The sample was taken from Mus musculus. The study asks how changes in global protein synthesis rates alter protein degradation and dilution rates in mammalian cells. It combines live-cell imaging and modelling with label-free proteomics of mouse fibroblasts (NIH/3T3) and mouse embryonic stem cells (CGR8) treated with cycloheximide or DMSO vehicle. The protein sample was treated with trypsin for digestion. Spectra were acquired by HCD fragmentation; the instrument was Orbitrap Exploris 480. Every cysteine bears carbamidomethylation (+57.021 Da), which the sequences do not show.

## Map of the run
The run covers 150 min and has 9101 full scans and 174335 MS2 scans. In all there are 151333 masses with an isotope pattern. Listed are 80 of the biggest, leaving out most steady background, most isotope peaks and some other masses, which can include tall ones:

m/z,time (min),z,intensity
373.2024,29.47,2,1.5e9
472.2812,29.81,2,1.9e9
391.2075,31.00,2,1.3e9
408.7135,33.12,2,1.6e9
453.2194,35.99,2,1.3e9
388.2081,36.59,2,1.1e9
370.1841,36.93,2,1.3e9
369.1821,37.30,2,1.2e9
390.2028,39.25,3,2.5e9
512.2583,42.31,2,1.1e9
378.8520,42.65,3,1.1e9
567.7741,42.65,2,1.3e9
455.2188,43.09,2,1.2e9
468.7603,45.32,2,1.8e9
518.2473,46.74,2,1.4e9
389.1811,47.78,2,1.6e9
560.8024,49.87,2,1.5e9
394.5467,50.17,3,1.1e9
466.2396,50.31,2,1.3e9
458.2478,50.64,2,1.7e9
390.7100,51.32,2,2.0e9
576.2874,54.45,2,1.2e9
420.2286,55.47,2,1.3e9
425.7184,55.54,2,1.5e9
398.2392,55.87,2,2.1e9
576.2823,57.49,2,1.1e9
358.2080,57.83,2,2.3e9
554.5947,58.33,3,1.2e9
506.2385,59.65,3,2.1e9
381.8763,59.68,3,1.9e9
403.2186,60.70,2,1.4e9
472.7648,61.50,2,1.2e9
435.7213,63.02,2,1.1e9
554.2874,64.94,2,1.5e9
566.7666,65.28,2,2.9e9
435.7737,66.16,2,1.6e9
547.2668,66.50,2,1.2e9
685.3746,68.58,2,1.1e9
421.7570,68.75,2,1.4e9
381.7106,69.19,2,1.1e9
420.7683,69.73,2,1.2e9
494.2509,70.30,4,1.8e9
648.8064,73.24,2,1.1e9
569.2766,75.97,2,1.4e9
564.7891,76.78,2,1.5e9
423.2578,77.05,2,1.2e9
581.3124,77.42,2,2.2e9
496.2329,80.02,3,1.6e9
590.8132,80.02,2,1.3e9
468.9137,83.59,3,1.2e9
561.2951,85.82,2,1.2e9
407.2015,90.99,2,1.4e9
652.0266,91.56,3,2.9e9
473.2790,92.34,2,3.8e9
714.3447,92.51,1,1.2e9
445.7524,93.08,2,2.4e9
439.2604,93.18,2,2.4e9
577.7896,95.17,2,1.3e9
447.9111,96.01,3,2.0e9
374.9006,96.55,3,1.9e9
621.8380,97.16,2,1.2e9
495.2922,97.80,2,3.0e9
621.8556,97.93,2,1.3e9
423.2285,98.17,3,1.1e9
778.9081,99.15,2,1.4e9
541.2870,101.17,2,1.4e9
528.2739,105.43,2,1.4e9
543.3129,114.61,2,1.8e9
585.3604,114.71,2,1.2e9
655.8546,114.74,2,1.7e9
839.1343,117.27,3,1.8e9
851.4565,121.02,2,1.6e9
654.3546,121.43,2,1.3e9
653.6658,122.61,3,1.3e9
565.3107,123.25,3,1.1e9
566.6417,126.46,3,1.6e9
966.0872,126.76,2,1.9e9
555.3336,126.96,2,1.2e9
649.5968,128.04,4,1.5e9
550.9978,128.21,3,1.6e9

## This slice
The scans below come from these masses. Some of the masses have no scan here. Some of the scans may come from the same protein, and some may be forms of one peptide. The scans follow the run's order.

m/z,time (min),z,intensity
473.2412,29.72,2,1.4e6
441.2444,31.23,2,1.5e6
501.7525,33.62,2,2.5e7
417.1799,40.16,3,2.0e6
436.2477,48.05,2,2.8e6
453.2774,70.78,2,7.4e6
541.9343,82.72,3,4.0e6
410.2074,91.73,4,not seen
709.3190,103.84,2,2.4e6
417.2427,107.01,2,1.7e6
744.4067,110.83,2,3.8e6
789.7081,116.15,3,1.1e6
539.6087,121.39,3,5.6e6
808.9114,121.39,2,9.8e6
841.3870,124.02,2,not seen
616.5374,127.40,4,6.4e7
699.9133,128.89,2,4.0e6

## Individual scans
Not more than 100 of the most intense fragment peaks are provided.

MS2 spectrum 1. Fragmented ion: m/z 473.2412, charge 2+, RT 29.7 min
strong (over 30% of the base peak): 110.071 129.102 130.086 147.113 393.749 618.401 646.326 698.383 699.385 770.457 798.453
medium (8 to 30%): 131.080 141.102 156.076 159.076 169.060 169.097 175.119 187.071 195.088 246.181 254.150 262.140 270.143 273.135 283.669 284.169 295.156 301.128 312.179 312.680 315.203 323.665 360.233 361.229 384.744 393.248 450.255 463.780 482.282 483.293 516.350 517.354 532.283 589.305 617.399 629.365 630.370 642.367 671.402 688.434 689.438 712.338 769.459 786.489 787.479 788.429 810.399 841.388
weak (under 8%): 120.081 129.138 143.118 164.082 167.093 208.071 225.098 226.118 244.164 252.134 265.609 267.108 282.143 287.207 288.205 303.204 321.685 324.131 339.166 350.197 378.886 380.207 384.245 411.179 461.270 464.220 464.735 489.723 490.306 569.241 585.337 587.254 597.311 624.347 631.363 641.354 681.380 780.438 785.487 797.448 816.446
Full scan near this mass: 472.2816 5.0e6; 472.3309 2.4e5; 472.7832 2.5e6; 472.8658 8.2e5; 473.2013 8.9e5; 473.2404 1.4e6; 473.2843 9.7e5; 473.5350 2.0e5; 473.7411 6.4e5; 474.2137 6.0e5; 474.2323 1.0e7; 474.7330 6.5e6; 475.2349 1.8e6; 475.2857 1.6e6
Peak assignments: 159.08 [a2], 169.06 [b2-18], 175.12 [y1], 187.07 [b2], 282.14 [b3-18], 295.16 [y6^2], 323.67 [y7^2], 339.17 [b4-18], 360.23 [y3], 380.21 [y8^2], 532.28 [y5], 589.31 [y6], 646.33 [y7]
Sequence: EGIGGGN[+0.9840]GKR
Posterior probability: 90%

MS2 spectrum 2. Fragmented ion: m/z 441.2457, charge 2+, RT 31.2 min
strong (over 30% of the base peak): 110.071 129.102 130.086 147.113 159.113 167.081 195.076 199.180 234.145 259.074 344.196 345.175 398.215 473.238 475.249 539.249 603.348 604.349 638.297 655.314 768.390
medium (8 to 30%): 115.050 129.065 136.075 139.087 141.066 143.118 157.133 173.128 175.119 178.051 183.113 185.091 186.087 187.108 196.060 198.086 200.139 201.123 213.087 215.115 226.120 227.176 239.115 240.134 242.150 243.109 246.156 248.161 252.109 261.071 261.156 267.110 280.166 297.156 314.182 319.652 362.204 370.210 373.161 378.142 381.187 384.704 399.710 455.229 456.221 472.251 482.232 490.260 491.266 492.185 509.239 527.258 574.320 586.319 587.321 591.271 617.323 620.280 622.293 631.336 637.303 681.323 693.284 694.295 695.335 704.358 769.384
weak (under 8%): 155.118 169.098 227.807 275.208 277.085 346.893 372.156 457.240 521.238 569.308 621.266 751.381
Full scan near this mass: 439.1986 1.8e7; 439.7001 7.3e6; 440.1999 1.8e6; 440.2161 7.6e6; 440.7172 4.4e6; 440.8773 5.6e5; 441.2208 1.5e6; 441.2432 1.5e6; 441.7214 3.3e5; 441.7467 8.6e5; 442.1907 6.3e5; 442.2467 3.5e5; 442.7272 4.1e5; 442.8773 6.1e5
Peak assignments: 110.07 [H immonium], 129.10 [y1-18], 130.09 [y1-17], 147.11 [y1], 199.18 [a2], 227.18 [b2], 261.16 [y2], 319.65 [y5-17^2], 381.19 [y3-17], 384.70 [y6^2], 398.22 [y3], 527.26 [y4], 637.30 [y5-18], 655.31 [y5]
Sequence: LLQEHNK
Posterior probability: 99%

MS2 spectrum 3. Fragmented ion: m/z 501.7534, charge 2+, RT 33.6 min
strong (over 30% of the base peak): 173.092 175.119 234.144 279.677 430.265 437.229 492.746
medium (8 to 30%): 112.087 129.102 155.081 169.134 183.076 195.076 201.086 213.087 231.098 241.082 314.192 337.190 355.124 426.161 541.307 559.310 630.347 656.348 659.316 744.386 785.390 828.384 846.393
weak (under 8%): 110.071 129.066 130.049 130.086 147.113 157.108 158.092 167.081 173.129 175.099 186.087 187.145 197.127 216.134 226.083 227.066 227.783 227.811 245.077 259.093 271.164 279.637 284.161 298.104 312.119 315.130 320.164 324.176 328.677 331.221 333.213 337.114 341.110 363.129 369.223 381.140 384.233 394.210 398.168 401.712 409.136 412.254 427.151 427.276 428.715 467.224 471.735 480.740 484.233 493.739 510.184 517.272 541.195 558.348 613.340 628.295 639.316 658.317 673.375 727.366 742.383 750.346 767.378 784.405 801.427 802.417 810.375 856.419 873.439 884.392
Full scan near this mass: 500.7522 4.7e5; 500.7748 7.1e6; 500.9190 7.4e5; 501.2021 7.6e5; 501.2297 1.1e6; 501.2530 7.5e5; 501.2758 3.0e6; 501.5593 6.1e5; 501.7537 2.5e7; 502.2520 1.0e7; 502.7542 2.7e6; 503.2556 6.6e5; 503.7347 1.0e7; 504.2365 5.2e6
Peak assignments: 112.09 [R-17 immonium], 157.11 [y1-18], 158.09 [y1-17], 173.09 [a2], 175.12 [y1], 183.08 [b2-18], 201.09 [b2], 227.07 [int. ED-18], 245.08 [int. ED], 271.16 [y4-17^2], 279.68 [y4^2], 312.12 [b3-18], 314.19 [y2-17], 328.68 [y5-17^2], 331.22 [y2], 337.19 [y5^2], 384.23 [int. NLR], 401.71 [y6^2], 427.28 [y3-17], 428.72 [y7-17^2], 437.23 [y7^2], 492.75 [prec-18^2], 558.35 [y4], 656.35 [y5-17], 673.38 [y5], 784.41 [y6-18], 785.39 [y6-17], 802.42 [y6], 810.38 [b7-18], 828.38 [b7], 856.42 [y7-17]
Sequence: EAEDNLRR
Posterior probability: 99%
Likely interfering peptide: EENAEPVSK, charge 2, m/z 501.74; its peaks: 147.11 [y1], 234.14 [y2], 259.09 [b2], 333.21 [y3], 430.27 [y4], 559.31 [y5], 630.35 [y6], 744.39 [y7]

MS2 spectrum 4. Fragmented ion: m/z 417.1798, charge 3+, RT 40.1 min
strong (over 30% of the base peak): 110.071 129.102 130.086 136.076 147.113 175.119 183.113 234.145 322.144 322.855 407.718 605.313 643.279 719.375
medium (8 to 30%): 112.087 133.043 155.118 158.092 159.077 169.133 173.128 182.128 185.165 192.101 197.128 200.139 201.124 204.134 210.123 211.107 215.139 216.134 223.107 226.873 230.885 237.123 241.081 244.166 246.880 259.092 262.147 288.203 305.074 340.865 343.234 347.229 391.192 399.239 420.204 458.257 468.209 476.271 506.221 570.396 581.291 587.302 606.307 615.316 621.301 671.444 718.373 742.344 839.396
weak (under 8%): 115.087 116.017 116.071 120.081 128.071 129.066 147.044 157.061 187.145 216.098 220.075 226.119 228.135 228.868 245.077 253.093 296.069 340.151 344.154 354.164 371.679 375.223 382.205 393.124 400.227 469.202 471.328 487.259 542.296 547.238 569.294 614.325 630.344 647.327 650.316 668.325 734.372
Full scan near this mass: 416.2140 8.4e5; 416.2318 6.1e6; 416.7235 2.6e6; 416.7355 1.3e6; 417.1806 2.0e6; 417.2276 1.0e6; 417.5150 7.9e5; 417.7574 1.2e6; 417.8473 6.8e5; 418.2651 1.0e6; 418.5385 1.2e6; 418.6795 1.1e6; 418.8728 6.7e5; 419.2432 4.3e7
Peak assignments: 110.07 [H immonium], 112.09 [R-17 immonium], 133.04 [a1], 136.08 [Y immonium], 158.09 [y1-17], 175.12 [y1], 220.08 [a2], 262.15 [y2], 322.14 [y5^2], 371.68 [y6^2], 391.19 [y3], 393.12 [b3-18], 420.20 [y7^2], 506.22 [y4], 643.28 [y5], 742.34 [y6], 839.40 [y7]
Sequence: CSYPVHDESR
Posterior probability: 99%

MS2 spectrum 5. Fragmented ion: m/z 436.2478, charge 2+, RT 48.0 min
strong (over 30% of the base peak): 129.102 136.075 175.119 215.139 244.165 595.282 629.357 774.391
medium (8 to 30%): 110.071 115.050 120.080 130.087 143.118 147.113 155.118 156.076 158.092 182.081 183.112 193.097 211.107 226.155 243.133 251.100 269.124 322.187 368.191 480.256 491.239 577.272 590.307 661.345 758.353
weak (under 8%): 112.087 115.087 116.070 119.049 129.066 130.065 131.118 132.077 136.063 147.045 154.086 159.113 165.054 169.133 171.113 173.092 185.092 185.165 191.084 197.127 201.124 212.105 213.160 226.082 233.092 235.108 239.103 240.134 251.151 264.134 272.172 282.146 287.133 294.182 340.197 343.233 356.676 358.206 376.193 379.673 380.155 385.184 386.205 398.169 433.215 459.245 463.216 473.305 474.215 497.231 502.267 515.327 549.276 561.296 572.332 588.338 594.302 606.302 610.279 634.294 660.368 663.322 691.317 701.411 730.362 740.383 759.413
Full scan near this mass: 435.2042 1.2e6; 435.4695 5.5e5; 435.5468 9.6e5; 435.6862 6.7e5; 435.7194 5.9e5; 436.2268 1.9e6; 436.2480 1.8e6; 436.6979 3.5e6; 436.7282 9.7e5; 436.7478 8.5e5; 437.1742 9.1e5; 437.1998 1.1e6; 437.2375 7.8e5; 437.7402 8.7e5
Peak assignments: 129.10 [y1-18], 130.09 [y1-17], 147.11 [y1], 215.14 [a2], 226.16 [y2-18], 243.13 [b2], 244.17 [y2], 282.15 [b3-18], 343.23 [y3], 629.36 [y7]
Sequence: LEGGATVPK
Posterior probability: 99%

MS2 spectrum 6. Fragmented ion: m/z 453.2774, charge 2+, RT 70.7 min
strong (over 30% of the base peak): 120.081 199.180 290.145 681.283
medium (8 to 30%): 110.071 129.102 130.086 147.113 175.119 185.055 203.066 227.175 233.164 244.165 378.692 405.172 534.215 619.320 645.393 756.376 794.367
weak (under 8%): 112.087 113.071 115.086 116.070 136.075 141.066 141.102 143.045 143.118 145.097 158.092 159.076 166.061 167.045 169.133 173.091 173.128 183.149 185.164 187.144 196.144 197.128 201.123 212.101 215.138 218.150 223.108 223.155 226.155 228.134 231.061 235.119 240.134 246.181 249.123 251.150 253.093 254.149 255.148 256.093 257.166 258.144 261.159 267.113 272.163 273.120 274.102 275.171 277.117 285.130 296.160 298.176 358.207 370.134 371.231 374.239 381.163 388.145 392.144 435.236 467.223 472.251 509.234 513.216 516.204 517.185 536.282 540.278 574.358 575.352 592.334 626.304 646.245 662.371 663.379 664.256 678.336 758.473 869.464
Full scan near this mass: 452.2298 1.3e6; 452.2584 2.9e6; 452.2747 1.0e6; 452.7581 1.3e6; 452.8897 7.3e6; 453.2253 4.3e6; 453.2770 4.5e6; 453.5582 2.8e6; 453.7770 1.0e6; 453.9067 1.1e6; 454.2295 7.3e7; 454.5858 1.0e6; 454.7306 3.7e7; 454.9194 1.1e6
Peak assignments: 120.08 [F immonium], 129.10 [y1-18], 130.09 [y1-17], 147.11 [y1], 233.16 [a2], 258.14 [y2-17], 261.16 [b2], 275.17 [y2], 371.23 [y7-17^2], 374.24 [y3], 574.36 [y5], 645.39 [y6], 758.47 [y7]
Sequence: FLATVVQK
Posterior probability: 99%

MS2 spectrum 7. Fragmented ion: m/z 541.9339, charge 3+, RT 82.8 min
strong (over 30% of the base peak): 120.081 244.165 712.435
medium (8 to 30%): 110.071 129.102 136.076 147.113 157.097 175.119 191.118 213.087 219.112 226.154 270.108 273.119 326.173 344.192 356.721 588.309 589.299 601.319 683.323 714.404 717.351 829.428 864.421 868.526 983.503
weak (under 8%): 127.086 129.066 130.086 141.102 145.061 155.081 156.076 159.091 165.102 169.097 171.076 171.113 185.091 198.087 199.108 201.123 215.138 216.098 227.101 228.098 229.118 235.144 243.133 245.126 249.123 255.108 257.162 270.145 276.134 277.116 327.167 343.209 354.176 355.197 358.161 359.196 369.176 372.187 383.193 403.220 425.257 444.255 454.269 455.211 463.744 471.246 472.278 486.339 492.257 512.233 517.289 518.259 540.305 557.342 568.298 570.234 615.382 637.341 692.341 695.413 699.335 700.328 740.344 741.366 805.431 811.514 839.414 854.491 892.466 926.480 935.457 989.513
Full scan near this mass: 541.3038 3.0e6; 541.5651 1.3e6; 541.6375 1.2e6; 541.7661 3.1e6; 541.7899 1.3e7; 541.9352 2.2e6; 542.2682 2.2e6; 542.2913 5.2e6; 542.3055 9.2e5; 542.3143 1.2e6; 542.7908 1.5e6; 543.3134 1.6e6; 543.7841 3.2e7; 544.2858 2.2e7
Peak assignments: 110.07 [H immonium], 136.08 [Y immonium], 159.09 [W immonium], 175.12 [y1], 235.14 [a2], 245.13 [b2-18], 403.22 [y7^2], 425.26 [y3], 637.34 [y5], 805.43 [y7], 892.47 [y8], 989.51 [y9]
Sequence: VYWDAPSPAPDHIR
Posterior probability: 90%
Likely interfering peptide: VGPDLELDPK, charge 2, m/z 541.79; its peaks: 147.11 [y1], 157.10 [b2], 244.17 [y2], 369.18 [b4], 472.28 [y4], 601.32 [y5], 714.40 [y6], 829.43 [y7], 839.41 [b8], 926.48 [y8], 983.50 [y9]

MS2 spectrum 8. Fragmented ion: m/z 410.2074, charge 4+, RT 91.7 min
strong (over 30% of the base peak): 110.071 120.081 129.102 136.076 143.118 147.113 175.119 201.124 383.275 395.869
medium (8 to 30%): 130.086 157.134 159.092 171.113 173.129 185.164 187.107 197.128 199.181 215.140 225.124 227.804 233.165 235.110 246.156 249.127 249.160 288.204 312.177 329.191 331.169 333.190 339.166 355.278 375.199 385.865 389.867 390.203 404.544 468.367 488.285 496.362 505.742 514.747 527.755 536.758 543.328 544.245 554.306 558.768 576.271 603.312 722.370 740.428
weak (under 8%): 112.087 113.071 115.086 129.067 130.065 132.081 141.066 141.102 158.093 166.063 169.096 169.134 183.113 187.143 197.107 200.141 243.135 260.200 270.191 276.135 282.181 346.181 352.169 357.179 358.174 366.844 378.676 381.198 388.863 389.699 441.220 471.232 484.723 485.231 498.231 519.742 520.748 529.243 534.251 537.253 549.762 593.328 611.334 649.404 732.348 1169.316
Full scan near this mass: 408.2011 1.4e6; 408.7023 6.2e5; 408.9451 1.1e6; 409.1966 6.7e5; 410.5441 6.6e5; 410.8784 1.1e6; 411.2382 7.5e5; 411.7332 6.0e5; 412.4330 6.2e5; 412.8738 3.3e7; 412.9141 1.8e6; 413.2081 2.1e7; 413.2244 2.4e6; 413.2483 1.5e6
Peak assignments: 110.07 [H immonium], 112.09 [R-17 immonium], 120.08 [F immonium], 158.09 [y1-17], 175.12 [y1], 215.14 [a2], 225.12 [b2-18], 243.14 [b2], 312.18 [y2], 339.17 [b3-18], 346.18 [y5^2], 357.18 [b3], 389.70 [y6^2], 441.22 [y3], 520.75 [y8^2], 534.25 [b9-17^2], 554.31 [y4], 576.27 [y9-17^2], 732.35 [b12^2]
Sequence: ELNLQDFSHLEHR
Posterior probability: 99%

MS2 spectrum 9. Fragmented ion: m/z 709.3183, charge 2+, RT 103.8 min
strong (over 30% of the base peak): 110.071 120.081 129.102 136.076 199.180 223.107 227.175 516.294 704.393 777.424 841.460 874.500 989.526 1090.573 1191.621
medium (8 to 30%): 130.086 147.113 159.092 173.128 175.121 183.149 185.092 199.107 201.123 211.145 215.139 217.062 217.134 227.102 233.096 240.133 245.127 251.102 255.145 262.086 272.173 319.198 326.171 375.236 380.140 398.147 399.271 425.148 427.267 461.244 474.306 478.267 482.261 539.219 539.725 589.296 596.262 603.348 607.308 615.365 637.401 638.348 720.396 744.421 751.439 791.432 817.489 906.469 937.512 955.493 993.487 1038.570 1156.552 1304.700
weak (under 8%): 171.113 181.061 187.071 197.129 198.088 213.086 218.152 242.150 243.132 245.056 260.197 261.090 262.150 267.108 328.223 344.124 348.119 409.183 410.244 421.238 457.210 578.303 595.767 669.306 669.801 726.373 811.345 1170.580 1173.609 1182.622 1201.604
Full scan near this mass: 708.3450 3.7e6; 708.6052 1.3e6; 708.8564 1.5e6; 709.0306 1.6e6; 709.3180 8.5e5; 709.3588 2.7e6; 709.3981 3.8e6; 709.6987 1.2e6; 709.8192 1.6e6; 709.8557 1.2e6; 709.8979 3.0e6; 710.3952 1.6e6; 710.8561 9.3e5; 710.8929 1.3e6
Peak assignments: 129.10 [y1-18], 130.09 [y1-17], 136.08 [Y immonium], 147.11 [y1], 159.09 [W immonium], 198.09 [b2-64], 245.06 [b2-17], 260.20 [y2], 262.09 [b2], 425.15 [b3], 461.24 [y3-17], 478.27 [y3], 589.30 [y4-18], 607.31 [y4], 720.40 [y5], 791.43 [y6], 811.35 [b7], 906.47 [y7], 993.49 [y8], 1156.55 [y9]
Sequence: M[+15.9949]NYSDAIEW[+31.9898]LK
Posterior probability: 90%

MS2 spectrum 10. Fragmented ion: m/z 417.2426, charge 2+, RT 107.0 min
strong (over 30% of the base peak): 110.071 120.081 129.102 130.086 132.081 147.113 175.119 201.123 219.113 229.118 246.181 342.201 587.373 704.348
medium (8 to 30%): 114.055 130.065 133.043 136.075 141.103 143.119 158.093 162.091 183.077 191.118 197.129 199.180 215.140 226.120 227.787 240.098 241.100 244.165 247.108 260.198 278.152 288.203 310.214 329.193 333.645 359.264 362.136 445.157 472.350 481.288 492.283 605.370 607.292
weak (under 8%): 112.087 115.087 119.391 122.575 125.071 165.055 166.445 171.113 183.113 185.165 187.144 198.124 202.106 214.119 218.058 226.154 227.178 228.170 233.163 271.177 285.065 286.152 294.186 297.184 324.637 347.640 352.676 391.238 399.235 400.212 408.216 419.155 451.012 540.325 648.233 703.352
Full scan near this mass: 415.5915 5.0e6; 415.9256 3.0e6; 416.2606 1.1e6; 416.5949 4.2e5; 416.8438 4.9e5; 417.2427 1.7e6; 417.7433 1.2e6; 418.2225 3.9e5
Peak assignments: 129.10 [y1-18], 130.09 [y1-17], 147.11 [y1], 201.12 [a2], 229.12 [b2], 278.15 [y2], 294.19 [y5-18^2], 342.20 [b3], 391.24 [y3], 492.28 [y4], 605.37 [y5]
Sequence: DLLTLMK
Posterior probability: 98%

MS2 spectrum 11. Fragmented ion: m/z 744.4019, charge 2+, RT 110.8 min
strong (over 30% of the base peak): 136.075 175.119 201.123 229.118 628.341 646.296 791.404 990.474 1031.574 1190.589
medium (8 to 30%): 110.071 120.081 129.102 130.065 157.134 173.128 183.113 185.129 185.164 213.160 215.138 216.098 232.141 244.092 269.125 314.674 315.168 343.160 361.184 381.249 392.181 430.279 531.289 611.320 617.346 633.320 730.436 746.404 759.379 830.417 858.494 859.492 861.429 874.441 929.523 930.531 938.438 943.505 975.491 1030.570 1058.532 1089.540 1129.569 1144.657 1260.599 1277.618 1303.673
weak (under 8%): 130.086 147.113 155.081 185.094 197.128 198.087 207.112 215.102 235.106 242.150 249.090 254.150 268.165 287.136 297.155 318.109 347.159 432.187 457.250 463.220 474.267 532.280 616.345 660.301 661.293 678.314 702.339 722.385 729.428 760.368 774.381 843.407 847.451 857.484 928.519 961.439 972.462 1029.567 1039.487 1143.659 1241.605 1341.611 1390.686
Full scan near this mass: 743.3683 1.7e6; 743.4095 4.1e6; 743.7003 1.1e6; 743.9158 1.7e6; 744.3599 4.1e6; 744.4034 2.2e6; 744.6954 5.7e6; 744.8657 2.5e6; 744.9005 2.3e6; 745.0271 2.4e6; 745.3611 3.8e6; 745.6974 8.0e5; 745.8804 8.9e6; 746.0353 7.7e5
Peak assignments: 157.13 [a2], 175.12 [y1], 185.13 [b2], 287.14 [y2-17], 381.25 [b4-18], 633.32 [y5], 746.40 [y6], 861.43 [y7], 972.46 [y8-18], 990.47 [y8], 1089.54 [y9], 1190.59 [y10], 1303.67 [y11]
Sequence: AILTVEDLTEVER
Posterior probability: 99%
Likely interfering peptide: DLYANTVLSGGTTM[+15.9949]YPGIADR, charge 3, m/z 744.36; its peaks: 229.12 [b2], 361.18 [y3], 392.18 [b3], 463.22 [b4], 474.27 [y4], 531.29 [y5], 628.34 [y6], 678.31 [b6], 791.40 [y7], 938.44 [y8], 1039.49 [y9], 1341.61 [y13]

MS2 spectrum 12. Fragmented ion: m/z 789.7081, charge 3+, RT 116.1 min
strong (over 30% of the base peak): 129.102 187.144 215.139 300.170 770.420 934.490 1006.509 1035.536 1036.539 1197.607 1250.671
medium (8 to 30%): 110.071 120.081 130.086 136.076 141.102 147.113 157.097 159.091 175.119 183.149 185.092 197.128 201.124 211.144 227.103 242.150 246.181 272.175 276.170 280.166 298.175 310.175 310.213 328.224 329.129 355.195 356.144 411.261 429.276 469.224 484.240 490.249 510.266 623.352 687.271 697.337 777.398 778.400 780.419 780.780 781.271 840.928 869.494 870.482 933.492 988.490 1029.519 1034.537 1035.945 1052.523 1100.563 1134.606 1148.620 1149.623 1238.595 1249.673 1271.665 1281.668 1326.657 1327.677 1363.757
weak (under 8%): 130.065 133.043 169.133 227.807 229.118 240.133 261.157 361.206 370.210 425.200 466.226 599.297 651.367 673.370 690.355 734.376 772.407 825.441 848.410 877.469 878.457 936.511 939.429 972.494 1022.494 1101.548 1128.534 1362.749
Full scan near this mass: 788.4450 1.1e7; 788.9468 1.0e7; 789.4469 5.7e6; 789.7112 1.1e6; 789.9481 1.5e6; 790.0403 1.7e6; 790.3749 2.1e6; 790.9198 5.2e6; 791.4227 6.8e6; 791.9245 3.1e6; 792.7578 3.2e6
Peak assignments: 120.08 [F immonium], 133.04 [C(cam) immonium], 157.10 [a2], 175.12 [y1], 185.09 [b2], 276.17 [y2], 280.17 [b3-18], 298.18 [b3], 329.13 [int. PAC], 484.24 [int. PEKE], 510.27 [y4], 599.30 [y10^2], 623.35 [y5], 687.27 [b6], 770.42 [y6], 840.93 [y14^2], 869.49 [y7], 1029.52 [y8], 1100.56 [y9], 1197.61 [y10], 1326.66 [y11]
Sequence: SPLNCDPEKEPACVFLSFTR
Posterior probability: 99%

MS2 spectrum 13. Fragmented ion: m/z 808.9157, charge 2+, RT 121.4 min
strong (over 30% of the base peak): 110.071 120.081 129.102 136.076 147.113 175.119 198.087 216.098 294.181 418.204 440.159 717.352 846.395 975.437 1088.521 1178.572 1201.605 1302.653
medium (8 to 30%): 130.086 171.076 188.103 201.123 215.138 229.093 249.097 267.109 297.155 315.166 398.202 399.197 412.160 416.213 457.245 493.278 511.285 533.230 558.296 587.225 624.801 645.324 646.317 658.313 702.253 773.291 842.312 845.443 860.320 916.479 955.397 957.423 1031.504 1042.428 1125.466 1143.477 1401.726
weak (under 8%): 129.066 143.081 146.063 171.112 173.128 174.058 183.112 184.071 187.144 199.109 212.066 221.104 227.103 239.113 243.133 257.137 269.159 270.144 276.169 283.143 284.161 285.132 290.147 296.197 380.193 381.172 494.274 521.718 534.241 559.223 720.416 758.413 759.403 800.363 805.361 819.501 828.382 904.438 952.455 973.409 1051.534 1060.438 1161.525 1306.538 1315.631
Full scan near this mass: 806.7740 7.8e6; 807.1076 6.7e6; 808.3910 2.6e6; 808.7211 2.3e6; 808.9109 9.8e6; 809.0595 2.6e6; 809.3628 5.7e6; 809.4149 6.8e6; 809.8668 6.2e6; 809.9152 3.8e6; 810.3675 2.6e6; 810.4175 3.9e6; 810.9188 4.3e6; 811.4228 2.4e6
Peak assignments: 175.12 [y1], 188.10 [a2], 198.09 [b2-18], 216.10 [b2], 290.15 [y2], 297.16 [b3-18], 315.17 [b3], 398.20 [b4-18], 416.21 [b4], 418.20 [y3], 511.29 [b5-18], 533.23 [y4], 646.32 [y5], 717.35 [y6], 828.38 [y7-18], 846.40 [y7], 957.42 [y8-18], 975.44 [y8], 1088.52 [y9], 1201.61 [y10], 1302.65 [y11], 1401.73 [y12]
Sequence: NTVTLLEEALDQDR
Posterior probability: 90%

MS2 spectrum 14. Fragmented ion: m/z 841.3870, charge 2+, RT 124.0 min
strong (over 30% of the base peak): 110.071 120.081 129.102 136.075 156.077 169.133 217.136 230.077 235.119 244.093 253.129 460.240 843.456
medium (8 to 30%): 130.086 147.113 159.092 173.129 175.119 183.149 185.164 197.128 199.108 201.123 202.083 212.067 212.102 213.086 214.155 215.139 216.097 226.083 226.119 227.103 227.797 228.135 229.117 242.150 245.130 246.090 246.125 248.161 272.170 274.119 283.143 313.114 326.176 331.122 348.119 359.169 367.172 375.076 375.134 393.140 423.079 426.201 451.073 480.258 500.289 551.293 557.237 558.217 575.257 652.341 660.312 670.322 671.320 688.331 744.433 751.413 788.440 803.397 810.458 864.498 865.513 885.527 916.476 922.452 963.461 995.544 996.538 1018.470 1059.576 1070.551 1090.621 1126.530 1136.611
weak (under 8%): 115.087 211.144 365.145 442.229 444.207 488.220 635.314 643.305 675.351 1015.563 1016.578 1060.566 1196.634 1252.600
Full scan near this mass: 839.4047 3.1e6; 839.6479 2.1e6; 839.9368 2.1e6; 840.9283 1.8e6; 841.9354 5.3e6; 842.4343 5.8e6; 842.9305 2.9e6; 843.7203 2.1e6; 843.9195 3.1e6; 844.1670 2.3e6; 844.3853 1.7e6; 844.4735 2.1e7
Peak assignments: no ion series assigned
Sequence: no reliable match

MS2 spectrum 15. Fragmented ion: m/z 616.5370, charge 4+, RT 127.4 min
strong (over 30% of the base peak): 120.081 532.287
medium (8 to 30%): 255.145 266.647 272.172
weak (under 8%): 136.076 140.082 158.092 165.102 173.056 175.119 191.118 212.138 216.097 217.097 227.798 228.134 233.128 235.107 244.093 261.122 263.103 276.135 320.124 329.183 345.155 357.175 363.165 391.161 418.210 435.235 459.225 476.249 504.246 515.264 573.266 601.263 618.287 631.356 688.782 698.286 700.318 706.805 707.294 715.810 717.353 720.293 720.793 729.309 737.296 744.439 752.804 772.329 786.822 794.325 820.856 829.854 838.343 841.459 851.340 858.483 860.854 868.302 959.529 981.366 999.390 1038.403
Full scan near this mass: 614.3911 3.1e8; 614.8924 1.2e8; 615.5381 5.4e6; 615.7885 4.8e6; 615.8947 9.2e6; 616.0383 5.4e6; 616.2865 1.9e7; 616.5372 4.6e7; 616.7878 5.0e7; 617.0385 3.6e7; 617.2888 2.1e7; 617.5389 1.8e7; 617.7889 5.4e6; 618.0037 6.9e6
Peak assignments: 120.08 [F immonium], 136.08 [Y immonium], 158.09 [y1-17], 175.12 [y1], 216.10 [int. QD-28], 228.13 [int. VQ], 233.13 [int. PY-28], 244.09 [int. QD], 255.15 [y2-17], 261.12 [int. PY], 266.65 [y4^2], 272.17 [y2], 418.21 [y3-17], 435.24 [y3], 515.26 [y4-17], 532.29 [y4]
Sequence: SRCSSIGVQDSEFPDHQPYPR picked at isotope +1
Posterior probability: 25%
Close rivals: DYDPEDWLQVDGATGRIQTQR (prob. 25%); something else (prob. 50%)

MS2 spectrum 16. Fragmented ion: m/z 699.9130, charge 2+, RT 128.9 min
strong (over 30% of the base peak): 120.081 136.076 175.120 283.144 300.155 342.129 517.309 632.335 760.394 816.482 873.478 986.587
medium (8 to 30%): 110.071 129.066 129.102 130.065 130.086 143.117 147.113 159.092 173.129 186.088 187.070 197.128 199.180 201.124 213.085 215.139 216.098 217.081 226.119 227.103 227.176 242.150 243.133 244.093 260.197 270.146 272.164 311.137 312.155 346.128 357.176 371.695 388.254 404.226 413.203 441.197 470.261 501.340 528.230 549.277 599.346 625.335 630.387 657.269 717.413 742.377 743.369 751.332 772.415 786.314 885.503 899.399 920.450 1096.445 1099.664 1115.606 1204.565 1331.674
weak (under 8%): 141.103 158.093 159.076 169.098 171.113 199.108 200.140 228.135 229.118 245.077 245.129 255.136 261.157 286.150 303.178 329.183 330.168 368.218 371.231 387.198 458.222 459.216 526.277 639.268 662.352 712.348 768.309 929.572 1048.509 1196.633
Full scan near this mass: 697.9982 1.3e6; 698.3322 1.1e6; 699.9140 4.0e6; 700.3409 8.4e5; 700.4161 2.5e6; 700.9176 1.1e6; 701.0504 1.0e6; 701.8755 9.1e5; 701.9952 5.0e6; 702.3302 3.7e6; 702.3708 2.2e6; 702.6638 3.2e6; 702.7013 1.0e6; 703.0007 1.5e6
Peak assignments: 129.10 [y1-18], 130.09 [y1-17], 147.11 [y1], 159.08 [a2], 187.07 [b2], 260.20 [y2], 272.16 [a3], 300.16 [b3], 371.23 [y3-17], 388.25 [y3], 470.26 [b5], 501.34 [y4], 630.39 [y5], 717.41 [y6], 816.48 [y7], 929.57 [y8], 986.59 [y9], 1099.66 [y10]
Sequence: ADLLGIVSELQLK
Posterior probability: 99%

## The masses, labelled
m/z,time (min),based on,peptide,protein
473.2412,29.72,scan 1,EGIGGGN[+0.9840]GKR,Ddx42
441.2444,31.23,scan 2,LLQEHNK,Optn
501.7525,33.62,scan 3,EAEDNLRR,Nars1
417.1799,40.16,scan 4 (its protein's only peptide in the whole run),CSYPVHDESR,Lhfpl6 (rests on one peptide)
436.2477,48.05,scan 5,LEGGATVPK,Carmil1
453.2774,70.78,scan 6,FLATVVQK,FRRS1
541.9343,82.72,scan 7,VYWDAPSPAPDHIR,FRRS1
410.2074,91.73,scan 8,ELNLQDFSHLEHR,Carmil1
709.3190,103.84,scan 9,M[+15.9949]NYSDAIEW[+31.9898]LK,Nars1
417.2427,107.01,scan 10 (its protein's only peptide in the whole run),DLLTLMK,Pnpla7 (rests on one peptide)
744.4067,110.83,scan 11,AILTVEDLTEVER,Carmil1
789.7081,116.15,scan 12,SPLNCDPEKEPACVFLSFTR,FRRS1
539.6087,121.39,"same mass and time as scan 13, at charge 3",NTVTLLEEALDQDR,Asap1
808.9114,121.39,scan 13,NTVTLLEEALDQDR,Asap1
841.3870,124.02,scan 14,not assigned,-
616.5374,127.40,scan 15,SRCSSIGVQDSEFPDHQPYPR picked at isotope +1 (only a guess),-
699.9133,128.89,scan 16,ADLLGIVSELQLK,Optn

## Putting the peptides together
- Scans 2 and 16: 2 peptides of Optineurin (Optn, Q8K3K8). These scans cover residues 165-177 and 399-405 of its 584 residues.
- Scans 3 and 9: 2 peptides of Asparagine--tRNA ligase, cytoplasmic (Nars1, Q8BP47). These scans cover residues 95-102 and 402-412 of its 559 residues.
- Scans 5, 8 and 11: 3 peptides of F-actin-uncapping protein LRRC16A (Carmil1, Q6EDY6). These scans cover residues 193-205, 898-910 and 1207-1215 of its 1374 residues.
- Scans 6, 7 and 12: 3 peptides of Ferric-chelate reductase 1 (FRRS1, Q8K385). These scans cover residues 128-149 and 207-226 of its 592 residues.